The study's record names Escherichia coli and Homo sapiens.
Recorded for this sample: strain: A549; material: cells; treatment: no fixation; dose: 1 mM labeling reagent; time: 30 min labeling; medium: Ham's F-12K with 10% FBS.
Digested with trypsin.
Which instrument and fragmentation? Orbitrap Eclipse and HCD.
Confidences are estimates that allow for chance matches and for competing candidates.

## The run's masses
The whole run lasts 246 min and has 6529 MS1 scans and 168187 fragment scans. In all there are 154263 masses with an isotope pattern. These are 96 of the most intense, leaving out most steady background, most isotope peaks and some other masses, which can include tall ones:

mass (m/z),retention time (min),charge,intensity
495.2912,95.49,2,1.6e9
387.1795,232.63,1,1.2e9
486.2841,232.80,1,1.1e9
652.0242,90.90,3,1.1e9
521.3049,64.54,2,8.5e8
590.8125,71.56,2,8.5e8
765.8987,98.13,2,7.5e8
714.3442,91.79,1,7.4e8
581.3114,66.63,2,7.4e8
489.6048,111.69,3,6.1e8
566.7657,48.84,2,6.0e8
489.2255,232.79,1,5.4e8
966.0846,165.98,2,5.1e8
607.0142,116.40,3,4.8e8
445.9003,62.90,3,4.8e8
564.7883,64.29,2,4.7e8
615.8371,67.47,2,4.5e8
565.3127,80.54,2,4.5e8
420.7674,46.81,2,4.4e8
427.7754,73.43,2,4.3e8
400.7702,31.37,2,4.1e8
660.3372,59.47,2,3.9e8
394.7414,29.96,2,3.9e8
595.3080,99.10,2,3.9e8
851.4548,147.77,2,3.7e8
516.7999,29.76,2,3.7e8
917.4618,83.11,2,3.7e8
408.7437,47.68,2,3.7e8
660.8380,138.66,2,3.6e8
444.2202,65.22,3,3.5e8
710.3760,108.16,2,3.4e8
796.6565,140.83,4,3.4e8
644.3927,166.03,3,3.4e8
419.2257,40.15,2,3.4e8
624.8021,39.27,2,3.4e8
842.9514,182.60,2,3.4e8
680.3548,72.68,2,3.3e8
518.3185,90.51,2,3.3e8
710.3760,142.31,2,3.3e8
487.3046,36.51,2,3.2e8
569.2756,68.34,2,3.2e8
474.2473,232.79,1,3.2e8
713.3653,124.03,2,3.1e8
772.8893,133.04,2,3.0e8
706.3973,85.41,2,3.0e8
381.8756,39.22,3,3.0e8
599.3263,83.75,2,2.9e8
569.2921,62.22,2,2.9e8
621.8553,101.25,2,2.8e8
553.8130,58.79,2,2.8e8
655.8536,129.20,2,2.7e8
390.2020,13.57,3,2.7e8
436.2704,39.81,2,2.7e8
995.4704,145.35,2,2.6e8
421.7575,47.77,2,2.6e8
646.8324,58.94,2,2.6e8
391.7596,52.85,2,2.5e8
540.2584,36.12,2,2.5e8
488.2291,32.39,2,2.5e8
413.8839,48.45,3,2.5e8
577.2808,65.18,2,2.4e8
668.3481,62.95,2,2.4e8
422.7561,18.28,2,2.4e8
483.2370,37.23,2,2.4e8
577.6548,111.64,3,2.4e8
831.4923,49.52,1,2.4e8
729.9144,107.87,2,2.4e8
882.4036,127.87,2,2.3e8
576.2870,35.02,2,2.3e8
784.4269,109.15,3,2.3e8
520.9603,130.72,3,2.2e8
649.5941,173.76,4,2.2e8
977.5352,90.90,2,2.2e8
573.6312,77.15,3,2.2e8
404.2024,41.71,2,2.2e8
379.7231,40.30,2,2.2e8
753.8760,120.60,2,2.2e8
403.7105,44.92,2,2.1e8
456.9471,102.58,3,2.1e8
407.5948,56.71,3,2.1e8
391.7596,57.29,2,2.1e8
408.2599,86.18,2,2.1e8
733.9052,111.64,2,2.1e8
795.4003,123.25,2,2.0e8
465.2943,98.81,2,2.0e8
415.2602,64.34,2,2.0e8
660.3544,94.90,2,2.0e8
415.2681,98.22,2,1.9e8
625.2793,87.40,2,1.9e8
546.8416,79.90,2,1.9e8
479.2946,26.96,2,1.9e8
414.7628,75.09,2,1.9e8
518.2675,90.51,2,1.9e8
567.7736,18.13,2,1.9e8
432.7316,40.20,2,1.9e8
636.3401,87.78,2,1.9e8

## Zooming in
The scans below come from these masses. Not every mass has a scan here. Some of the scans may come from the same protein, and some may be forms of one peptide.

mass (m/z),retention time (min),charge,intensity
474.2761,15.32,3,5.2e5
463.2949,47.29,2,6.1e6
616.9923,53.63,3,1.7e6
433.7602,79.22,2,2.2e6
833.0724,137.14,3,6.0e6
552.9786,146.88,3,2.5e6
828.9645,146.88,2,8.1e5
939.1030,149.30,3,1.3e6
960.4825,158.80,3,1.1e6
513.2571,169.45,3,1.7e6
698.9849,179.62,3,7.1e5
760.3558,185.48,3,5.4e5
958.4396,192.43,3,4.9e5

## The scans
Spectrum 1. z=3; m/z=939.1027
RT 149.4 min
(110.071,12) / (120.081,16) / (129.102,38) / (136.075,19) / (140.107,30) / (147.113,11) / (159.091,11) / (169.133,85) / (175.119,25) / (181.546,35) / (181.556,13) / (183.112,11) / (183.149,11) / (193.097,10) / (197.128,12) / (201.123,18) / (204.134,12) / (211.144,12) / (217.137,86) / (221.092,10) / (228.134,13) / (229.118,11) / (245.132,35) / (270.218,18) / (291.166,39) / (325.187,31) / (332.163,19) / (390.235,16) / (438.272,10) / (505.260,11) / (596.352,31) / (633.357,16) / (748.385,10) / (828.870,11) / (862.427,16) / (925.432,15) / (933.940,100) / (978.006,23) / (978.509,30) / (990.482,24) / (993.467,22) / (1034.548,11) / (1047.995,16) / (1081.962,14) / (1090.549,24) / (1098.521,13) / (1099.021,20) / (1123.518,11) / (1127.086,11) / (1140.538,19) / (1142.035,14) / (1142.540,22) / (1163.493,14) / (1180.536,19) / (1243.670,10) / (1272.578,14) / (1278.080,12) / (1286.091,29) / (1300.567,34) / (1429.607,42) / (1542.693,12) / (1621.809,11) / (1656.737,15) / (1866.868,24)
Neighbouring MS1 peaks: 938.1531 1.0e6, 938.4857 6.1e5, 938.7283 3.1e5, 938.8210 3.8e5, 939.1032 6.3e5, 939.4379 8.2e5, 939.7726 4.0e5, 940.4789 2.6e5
Potential peptides:
1. LMSSNSTDLPLNIEC(cam)FMNDKDVSGK, probability 99%
From: Heat shock protein 105 kDa (HSPH1, Q92598)
Peak labels:
120.081	imm F
129.102	y1-H2O
147.113	y1
183.149	int LP-CO
201.123	int DL-CO
204.134	y2
211.144	int LP
217.137	a2
228.134	int LN
229.118	int DL
245.132	b2
291.166	y3
325.187	int PLN
332.163	b3
390.235	y4
438.272	int LPLN
505.260	y5
633.357	y6
748.385	y7
828.870	y14 2+
862.427	y8
925.432	y16-NH3 2+
933.940	y16 2+
990.482	y17 2+
993.467	y9
1047.995	y18 2+
1098.521	y19 2+
1099.021	y19 2+ M+1
1123.518	y10-NH3
1140.538	y10
1142.035	y20 2+
1142.540	b11-NH3
1286.091	y23 2+
1300.567	y11
1429.607	y12
1542.693	y13
1656.737	y14
1866.868	y16

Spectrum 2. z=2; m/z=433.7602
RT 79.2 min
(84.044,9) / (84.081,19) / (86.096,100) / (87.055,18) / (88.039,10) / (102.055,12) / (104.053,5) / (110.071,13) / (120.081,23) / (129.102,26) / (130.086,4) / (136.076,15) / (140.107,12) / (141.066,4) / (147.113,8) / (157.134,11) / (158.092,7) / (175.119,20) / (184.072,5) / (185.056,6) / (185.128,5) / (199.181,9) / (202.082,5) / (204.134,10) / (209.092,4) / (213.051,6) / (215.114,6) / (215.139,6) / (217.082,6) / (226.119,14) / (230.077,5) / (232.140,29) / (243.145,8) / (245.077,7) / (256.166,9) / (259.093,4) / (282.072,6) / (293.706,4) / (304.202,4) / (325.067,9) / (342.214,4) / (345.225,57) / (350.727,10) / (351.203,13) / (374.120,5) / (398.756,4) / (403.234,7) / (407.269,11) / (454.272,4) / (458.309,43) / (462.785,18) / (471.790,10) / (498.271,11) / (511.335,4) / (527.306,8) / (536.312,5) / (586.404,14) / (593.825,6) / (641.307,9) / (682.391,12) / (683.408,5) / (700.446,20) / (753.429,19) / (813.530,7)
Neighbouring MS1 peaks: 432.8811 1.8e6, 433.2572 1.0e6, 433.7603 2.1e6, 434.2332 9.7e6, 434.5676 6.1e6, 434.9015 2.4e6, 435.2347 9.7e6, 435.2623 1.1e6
Potential peptides:
1. IAK(prop)FFGK, probability 75%
2. anything else, probability 25%
From: Heat shock protein 105 kDa (HSPH1, Q92598), if the peptide is right
Peak labels:
84.081	imm K-NH3
86.096	imm L/I
120.081	imm F
129.102	y1-H2O
130.086	y1-NH3
147.113	y1
157.134	a2
185.128	b2
204.134	y2
351.203	y3
403.234	int AK(prop)F
498.271	y4
682.391	y5
753.429	y6

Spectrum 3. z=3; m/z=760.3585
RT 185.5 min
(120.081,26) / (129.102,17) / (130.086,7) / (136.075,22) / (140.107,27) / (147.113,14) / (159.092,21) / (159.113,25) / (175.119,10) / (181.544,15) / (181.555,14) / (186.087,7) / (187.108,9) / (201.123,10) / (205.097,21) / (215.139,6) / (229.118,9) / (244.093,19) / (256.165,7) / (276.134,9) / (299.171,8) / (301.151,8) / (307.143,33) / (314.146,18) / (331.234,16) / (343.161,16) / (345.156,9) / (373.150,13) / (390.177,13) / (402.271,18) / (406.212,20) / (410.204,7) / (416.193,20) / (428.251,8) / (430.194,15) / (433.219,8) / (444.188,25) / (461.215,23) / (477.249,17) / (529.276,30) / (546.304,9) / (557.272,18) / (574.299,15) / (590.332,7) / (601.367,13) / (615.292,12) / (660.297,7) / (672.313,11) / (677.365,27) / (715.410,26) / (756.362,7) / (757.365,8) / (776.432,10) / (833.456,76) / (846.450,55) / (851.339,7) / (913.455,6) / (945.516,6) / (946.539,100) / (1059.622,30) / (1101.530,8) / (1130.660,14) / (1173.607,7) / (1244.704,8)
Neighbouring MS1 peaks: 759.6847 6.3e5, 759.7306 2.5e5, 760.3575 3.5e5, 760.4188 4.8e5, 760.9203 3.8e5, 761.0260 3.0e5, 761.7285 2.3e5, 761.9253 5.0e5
Potential peptides:
1. SVNEVMEWMNNVMNAQAK(prop)K, probability 90%
From: Heat shock protein 105 kDa (HSPH1, Q92598)
Peak labels:
129.102	y1-H2O
130.086	y1-NH3
147.113	y1
159.092	imm W
159.113	a2
187.108	b2
301.151	b3
314.146	int NAQ
331.234	y2
343.161	int VNE
345.156	int NVM
402.271	y3
416.193	int VMNA
430.194	b4
601.367	y5
660.297	b6
715.410	y6
846.450	y7
945.516	y8
1173.607	y10

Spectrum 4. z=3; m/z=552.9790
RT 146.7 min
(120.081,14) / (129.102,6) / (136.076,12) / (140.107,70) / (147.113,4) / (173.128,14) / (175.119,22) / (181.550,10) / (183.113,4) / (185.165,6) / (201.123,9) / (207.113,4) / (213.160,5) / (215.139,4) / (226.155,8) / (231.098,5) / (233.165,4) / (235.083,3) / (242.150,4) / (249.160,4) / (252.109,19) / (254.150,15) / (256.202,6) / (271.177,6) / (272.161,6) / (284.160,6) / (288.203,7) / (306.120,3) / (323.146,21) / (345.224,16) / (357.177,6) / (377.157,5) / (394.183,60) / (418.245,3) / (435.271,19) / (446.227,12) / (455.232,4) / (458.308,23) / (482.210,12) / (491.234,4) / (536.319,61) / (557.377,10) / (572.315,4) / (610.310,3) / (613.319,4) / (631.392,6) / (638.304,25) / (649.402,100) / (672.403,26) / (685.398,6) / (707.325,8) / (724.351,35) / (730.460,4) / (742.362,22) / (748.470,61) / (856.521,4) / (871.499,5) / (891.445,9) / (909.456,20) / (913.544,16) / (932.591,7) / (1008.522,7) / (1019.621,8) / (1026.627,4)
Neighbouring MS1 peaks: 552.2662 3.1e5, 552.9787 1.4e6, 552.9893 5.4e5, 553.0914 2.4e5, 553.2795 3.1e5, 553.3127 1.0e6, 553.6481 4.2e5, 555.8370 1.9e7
Potential peptides:
1. NHAAPFSK(prop)VLTFLR, probability 90%
From: Heat shock protein 105 kDa (HSPH1, Q92598)
Peak labels:
120.081	imm F
175.119	y1
185.165	int VL-CO
213.160	int VL
215.139	int LT
235.083	b2-NH3
252.109	b2
254.150	int SK(prop)-H2O
271.177	y2-NH3
272.161	int SK(prop)
288.203	y2
306.120	b3-NH3
323.146	b3
377.157	b4-NH3
394.183	b4
418.245	y3-NH3
435.271	y3
446.227	b8-H2O 2+
455.232	b8 2+
491.234	b5
536.319	y4
610.310	a6
631.392	y5-H2O
638.304	b6
649.402	y5
707.325	b7-H2O
730.460	y6-H2O
748.470	y6
891.445	b8-H2O
909.456	b8
932.591	y7
1008.522	b9
1019.621	y8

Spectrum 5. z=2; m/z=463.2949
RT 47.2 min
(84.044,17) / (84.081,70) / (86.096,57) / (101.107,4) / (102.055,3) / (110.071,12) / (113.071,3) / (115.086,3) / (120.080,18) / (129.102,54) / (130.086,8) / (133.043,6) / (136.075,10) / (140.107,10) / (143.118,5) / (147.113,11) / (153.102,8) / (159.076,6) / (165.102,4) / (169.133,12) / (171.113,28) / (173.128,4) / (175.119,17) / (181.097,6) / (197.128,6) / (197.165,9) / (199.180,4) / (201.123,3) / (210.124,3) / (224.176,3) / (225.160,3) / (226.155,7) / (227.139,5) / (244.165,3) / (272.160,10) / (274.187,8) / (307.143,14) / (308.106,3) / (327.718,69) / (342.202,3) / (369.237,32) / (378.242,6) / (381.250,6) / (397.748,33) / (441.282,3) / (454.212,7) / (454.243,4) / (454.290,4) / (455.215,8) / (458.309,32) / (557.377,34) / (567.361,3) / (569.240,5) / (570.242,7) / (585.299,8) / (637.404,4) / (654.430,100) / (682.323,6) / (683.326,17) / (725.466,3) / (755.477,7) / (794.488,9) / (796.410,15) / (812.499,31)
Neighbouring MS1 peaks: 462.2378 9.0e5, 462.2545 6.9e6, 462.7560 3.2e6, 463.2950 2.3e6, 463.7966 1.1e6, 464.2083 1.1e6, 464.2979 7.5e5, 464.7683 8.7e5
Potential peptides:
1. IGTPVK(prop)VR, probability 90%
From: Heat shock protein 105 kDa (HSPH1, Q92598)
Peak labels:
86.096	imm L/I
143.118	a2
153.102	b2-H2O
159.076	int GT
169.133	int PV-CO
171.113	b2
175.119	y1
197.128	int PV
244.165	a3
272.160	b3
274.187	y2
327.718	y5 2+
369.237	y6-H2O 2+
378.242	y6 2+
381.250	int PVK(prop)
397.748	y7-H2O 2+
441.282	y3-NH3
454.290	prec-H2O 2+
458.309	y3
557.377	y4
637.404	y5-NH3
654.430	y5
755.477	y6
794.488	y7-H2O
812.499	y7

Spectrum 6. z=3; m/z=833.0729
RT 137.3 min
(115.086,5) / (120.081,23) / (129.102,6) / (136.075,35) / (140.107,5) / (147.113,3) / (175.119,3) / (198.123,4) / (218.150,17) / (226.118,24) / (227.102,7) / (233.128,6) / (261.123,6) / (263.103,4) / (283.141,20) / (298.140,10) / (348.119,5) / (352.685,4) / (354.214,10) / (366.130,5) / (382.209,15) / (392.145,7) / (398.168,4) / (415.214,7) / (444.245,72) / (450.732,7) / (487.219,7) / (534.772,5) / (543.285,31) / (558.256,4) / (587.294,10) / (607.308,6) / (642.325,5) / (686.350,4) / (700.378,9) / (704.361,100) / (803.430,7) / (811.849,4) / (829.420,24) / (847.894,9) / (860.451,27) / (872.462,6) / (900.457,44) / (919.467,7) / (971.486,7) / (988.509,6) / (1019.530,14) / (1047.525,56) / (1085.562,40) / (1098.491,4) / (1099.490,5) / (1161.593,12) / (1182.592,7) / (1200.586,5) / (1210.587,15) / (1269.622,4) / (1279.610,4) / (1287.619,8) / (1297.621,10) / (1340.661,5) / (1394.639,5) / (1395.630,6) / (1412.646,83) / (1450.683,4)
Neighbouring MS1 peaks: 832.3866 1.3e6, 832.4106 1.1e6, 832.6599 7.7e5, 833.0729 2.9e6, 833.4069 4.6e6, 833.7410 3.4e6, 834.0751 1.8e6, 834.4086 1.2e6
Potential peptides:
1. RGPFELEAFYSDPQGVPYPEAK, probability 99%
From: Heat shock protein 105 kDa (HSPH1, Q92598)
Peak labels:
120.081	imm F
129.102	y1-H2O
136.075	imm Y
147.113	y1
198.123	int PQ-CO
218.150	y2
226.118	int PQ
227.102	int PE
233.128	int PY-CO
261.123	int PY
283.141	int PQG
298.140	int PEA
348.119	int YSD-H2O
352.685	y6 2+
366.130	int YSD
382.209	int PQGV
398.168	int FYS
415.214	b7 2+
444.245	y4
450.732	b8 2+
487.219	int PYPE
534.772	y10-NH3 2+
543.285	y10 2+
558.256	int PYPEA
587.294	b5
607.308	y5
642.325	int PQGVPY
686.350	y6-H2O
700.378	b6
704.361	y6
803.430	y7
829.420	b7
847.894	b15 2+
860.451	y8
872.462	a8
900.457	b8
971.486	y9-NH3
988.509	y9
1019.530	a9
1047.525	b9
1085.562	y10
1182.592	a10
1200.586	y11
1210.587	b10
1269.622	y12-H2O
1279.610	b11-H2O
1287.619	y12
1297.621	b11
1394.639	b12-H2O
1395.630	b12-NH3
1412.646	b12
1450.683	y13

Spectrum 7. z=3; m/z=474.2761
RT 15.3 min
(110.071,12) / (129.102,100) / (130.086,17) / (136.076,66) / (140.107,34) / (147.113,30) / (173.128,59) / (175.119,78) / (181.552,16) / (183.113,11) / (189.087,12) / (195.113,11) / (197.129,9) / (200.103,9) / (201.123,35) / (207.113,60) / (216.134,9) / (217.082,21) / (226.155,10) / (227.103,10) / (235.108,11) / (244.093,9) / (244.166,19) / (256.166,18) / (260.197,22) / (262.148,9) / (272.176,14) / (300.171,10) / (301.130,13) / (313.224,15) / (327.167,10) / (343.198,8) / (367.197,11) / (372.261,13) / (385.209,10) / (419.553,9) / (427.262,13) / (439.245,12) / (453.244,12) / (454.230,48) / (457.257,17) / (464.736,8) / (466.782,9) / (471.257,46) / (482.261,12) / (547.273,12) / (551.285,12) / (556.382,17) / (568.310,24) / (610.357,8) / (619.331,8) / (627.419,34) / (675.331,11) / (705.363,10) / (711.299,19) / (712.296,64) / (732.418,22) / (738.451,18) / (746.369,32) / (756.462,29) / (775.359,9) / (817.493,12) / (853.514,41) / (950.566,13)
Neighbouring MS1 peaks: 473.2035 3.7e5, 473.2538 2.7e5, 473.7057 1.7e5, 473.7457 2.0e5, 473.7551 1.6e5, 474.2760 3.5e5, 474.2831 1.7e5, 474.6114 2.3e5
Potential peptides:
1. KVDQPPEAK(prop)KPK, probability 85%
2. anything else, probability 15%
From: Heat shock protein 105 kDa (HSPH1, Q92598)
Peak labels:
129.102	y1-H2O
130.086	y1-NH3
147.113	y1
226.155	y2-H2O
244.166	y2
343.198	b3
367.197	int EAK(prop)-H2O
372.261	y3
385.209	int EAK(prop)
427.262	y7 2+
453.244	b4-H2O
454.230	b4-NH3
466.782	y8-H2O 2+
471.257	b4
482.261	int PEAK(prop)
551.285	b5-NH3
556.382	y4
568.310	b5
610.357	int PEAK(prop)K
627.419	y5
738.451	y6-H2O
756.462	y6
853.514	y7
950.566	y8

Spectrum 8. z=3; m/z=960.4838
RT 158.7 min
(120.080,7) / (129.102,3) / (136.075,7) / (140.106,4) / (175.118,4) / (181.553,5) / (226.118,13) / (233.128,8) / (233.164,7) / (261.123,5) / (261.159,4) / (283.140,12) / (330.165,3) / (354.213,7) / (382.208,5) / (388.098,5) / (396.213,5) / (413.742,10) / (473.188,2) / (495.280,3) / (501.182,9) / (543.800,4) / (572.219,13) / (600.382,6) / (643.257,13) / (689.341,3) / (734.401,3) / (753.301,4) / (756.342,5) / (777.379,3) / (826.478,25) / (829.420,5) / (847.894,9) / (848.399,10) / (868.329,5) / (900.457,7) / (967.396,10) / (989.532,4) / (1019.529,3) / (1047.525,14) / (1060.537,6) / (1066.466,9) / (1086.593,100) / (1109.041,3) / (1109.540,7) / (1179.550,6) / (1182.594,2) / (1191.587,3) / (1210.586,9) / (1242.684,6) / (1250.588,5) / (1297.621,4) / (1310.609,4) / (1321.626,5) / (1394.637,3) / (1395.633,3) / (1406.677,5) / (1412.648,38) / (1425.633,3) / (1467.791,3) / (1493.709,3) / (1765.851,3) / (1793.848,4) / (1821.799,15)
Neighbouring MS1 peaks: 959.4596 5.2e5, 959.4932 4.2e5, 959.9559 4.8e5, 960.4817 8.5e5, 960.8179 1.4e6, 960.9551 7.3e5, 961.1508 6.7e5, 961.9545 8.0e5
Compared with scan 6, the neutral mass is about 382.23 Da heavier. Shared peaks include that scan's b7, b8, b9, b10, b11, b12 and b15 2+. Moved by the same mass, divided by the ion's charge: scan 6's y2 to 600.382 (y5 here), y4 to 826.478 (y7 here), y5 to 989.532 (y8 here), y6 to 1086.593 (y9 here), y6 2+ to 543.800 (y9 2+ here).
Potential peptides:
1. RGPFELEAFYSDPQGVPYPEAK(prop)IGR, probability 85%
2. anything else, probability 15%
From: Heat shock protein 105 kDa (HSPH1, Q92598)
Peak labels:
120.080	imm F
136.075	imm Y
175.118	y1
226.118	int PQ
233.128	int PY-CO
261.123	int PY
283.140	int PQG
382.208	int PQGV
413.742	y7 2+
543.800	y9 2+
600.382	y5
734.401	y13 2+
826.478	y7
829.420	b7
847.894	b15 2+
848.399	b15 2+ M+1
900.457	b8
989.532	y8
1019.529	a9
1047.525	b9
1086.593	y9
1182.594	a10
1210.586	b10
1242.684	y11
1297.621	b11
1394.637	b12-H2O
1395.633	b12-NH3
1412.648	b12
1467.791	y13
1765.851	a16
1793.848	b16

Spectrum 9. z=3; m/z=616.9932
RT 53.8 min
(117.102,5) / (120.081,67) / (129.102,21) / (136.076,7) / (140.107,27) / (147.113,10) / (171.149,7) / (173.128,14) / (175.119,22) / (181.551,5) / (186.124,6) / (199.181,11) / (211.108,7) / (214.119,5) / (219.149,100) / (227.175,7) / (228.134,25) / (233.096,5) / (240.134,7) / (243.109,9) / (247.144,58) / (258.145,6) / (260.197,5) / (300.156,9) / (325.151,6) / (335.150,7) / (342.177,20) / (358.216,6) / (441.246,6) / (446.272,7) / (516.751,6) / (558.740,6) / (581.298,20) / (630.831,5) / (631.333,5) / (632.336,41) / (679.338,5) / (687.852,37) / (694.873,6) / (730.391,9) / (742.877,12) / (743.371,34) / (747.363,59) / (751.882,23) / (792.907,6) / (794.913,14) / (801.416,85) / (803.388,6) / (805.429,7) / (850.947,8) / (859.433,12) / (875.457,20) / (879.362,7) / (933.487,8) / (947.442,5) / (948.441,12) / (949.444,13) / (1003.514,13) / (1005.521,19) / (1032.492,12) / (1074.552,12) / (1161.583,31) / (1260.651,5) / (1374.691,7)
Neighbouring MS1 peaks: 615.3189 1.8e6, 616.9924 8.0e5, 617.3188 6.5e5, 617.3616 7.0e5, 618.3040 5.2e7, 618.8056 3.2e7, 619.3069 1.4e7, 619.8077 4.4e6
Potential peptides:
1. FVVQNVSAQKDGEK(prop)SR via the M+1 peak, probability 90%
From: Heat shock protein 105 kDa (HSPH1, Q92598)
Peak labels:
120.081	imm F
175.119	y1
186.124	int NV-CO
214.119	int NV
219.149	a2
228.134	int VQ
240.134	int VSA-H2O
243.109	int QN
247.144	b2
258.145	int VSA
342.177	int VQN
441.246	int VVQN
446.272	y3
581.298	y10 2+
630.831	y11 2+
631.333	y11 2+ M+1
632.336	y5
679.338	y12-NH3 2+
687.852	y12 2+
742.877	y13-H2O 2+
743.371	y13-NH3 2+
747.363	y6
751.882	y13 2+
792.907	y14-NH3 2+
801.416	y14 2+
850.947	y15 2+
875.457	y7
1003.514	y8
1074.552	y9
1161.583	y10
1260.651	y11
1374.691	y12

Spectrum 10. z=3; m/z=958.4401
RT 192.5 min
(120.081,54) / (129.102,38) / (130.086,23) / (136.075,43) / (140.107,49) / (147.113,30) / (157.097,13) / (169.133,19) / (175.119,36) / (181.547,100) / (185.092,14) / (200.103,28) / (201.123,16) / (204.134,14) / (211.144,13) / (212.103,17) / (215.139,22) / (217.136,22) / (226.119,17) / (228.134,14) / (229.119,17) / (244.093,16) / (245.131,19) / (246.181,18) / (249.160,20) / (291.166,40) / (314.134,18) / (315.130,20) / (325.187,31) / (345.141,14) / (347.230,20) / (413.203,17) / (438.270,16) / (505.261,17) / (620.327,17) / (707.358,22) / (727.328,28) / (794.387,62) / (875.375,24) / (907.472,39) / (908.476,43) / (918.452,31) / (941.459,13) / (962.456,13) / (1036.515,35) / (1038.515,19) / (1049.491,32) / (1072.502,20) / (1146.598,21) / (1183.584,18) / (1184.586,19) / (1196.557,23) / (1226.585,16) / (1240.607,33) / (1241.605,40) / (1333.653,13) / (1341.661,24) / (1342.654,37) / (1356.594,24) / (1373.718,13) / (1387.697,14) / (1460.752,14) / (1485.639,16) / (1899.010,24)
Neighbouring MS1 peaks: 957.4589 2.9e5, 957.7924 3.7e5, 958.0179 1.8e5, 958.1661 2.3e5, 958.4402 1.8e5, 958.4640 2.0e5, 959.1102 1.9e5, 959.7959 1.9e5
Potential peptides:
1. LMSSNSTDLPLN(deam)IEC(cam)FMNDK(prop)DVSGK via the M+1 peak, probability 35%
2. LMSSN(deam)STDLPLNIEC(cam)FMNDK(prop)DVSGK via the M+1 peak, probability 5%
3. anything else, probability 60%
From: Heat shock protein 105 kDa (HSPH1, Q92598), if the peptide is right
Peak labels for the leading candidate:
120.081	imm F
129.102	y1-H2O
130.086	y1-NH3
147.113	y1
204.134	y2
217.136	a2
245.131	b2
291.166	y3
505.261	y5
918.452	y8
962.456	y16 2+
1049.491	y9
1196.557	y10
1356.594	y11
1485.639	y12

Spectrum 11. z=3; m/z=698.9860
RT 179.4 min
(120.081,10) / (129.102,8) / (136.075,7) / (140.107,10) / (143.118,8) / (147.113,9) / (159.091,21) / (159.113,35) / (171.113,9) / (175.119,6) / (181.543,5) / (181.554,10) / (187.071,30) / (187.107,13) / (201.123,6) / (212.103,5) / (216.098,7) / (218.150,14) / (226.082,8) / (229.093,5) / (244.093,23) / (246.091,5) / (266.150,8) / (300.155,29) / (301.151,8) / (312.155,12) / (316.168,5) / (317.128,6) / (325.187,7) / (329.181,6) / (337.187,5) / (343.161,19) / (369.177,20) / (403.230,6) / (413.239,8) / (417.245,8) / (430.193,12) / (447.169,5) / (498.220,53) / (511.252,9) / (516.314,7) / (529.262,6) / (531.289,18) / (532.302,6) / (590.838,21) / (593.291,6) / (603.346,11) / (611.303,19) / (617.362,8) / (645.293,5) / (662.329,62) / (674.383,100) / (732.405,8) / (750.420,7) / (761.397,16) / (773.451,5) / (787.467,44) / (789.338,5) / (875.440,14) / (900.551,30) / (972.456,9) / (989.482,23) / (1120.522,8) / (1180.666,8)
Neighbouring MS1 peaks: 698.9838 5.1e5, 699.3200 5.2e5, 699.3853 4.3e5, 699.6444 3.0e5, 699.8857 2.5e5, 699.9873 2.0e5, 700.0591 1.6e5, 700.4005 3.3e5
Compared with scan 3, this peptide measures about 184.12 Da lighter. Shared peaks include that scan's b2, b3, b4 and y1. Moved by the same mass: scan 3's y3 to 218.150 (y2 here), y5 to 417.245 (y4 here), y6 to 531.289 (y5 here), y7 to 662.329 (y6 here), y8 to 761.397 (y7 here).
Potential peptides:
1. SVNEVMEWMNNVMNAQAK, probability 99%
From: Heat shock protein 105 kDa (HSPH1, Q92598)
Peak labels:
129.102	y1-H2O
147.113	y1
159.091	imm W
159.113	a2
187.107	b2
201.123	y2-NH3
218.150	y2
266.150	y5 2+
301.151	b3
317.128	int MNA
329.181	y3-NH3
343.161	int VNE
417.245	y4
430.193	b4
447.169	int MEW
511.252	b5-H2O
529.262	b5
531.289	y5
662.329	y6
761.397	y7
789.338	b7
875.440	y8
972.456	y9-NH3
989.482	y9
1120.522	y10
Probable second peptide in the scan: AVTPPMPLLTPATPGGLPPAAAVAAAAATAK/4 at m/z 699.39, with b2 171.113, y7 603.346, y8 674.383, y9 773.451, y14 1180.666

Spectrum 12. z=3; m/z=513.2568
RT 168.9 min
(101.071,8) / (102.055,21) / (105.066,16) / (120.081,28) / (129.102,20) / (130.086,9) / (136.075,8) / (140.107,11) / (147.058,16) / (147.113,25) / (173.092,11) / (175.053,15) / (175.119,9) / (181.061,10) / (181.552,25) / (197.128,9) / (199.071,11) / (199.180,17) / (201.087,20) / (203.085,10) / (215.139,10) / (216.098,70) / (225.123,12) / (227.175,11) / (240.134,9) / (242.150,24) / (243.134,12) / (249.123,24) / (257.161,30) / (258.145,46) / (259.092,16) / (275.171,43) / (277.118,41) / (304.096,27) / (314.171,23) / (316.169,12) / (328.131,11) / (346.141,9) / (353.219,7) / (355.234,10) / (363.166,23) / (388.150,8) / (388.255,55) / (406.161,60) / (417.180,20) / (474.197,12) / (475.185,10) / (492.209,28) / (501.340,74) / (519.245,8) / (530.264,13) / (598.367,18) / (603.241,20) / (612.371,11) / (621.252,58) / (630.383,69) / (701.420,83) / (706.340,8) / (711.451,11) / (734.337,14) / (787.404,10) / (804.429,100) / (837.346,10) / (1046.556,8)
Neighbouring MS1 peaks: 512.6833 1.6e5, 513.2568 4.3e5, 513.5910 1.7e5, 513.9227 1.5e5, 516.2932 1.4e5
Potential peptides:
1. SQFEELCAELLQK, probability 99%
From: Heat shock protein 105 kDa (HSPH1, Q92598)
Peak labels:
101.071	imm Q
102.055	imm E
120.081	imm F
129.102	y1-H2O
130.086	y1-NH3
147.058	int CA-CO
147.113	y1
173.092	int AE-CO
175.053	int CA
199.071	b2-NH3
199.180	int LL-CO
201.087	int AE
215.139	int EL-CO
216.098	b2
225.123	int EL-H2O
227.175	int LL
242.150	int LQ
243.134	int EL
249.123	int FE-CO
257.161	y2-H2O
258.145	y2-NH3
259.092	int EE
275.171	y2
277.118	int FE
304.096	int CAE
314.171	int AEL
346.141	b3-NH3
355.234	int LLQ
363.166	b3
388.150	int FEE-H2O
388.255	y3
406.161	int FEE
417.180	int ELCA
474.197	b4-H2O
475.185	b4-NH3
492.209	b4
501.340	y4
519.245	int FEEL
603.241	b5-H2O
612.371	y5-H2O
621.252	b5
630.383	y5
701.420	y6
706.340	a6
734.337	b6
787.404	y7-NH3
804.429	y7
837.346	b7
1046.556	y9

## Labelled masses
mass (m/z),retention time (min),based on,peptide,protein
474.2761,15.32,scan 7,KVDQPPEAK(prop)KPK,HSPH1
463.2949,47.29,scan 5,IGTPVK(prop)VR,HSPH1
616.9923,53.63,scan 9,FVVQNVSAQKDGEK(prop)SR via the M+1 peak,HSPH1
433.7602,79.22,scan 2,IAK(prop)FFGK (uncertain),"HSPH1, if the peptide is right"
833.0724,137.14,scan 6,RGPFELEAFYSDPQGVPYPEAK,HSPH1
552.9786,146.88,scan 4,NHAAPFSK(prop)VLTFLR,HSPH1
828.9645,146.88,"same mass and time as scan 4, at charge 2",NHAAPFSK(prop)VLTFLR,HSPH1
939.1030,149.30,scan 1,LMSSNSTDLPLNIEC(cam)FMNDKDVSGK,HSPH1
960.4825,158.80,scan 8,RGPFELEAFYSDPQGVPYPEAK(prop)IGR,HSPH1
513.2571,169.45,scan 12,SQFEELCAELLQK,HSPH1
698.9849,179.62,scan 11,SVNEVMEWMNNVMNAQAK,HSPH1
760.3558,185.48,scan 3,SVNEVMEWMNNVMNAQAK(prop)K,HSPH1
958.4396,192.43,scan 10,LMSSNSTDLPLN(deam)IEC(cam)FMNDK(prop)DVSGK via the M+1 peak (only a guess),"HSPH1, if the peptide is right"

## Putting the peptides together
- Scans 1, 3, 4, 5, 6, 7, 8, 9, 11 and 12: 10 peptides of Heat shock protein 105 kDa (HSPH1, Q92598). These scans cover residues 276-300, 304-316, 423-477, 577-588, 698-705 and 754-772 of its 858 residues. Scans 2 and 10 may belong here too.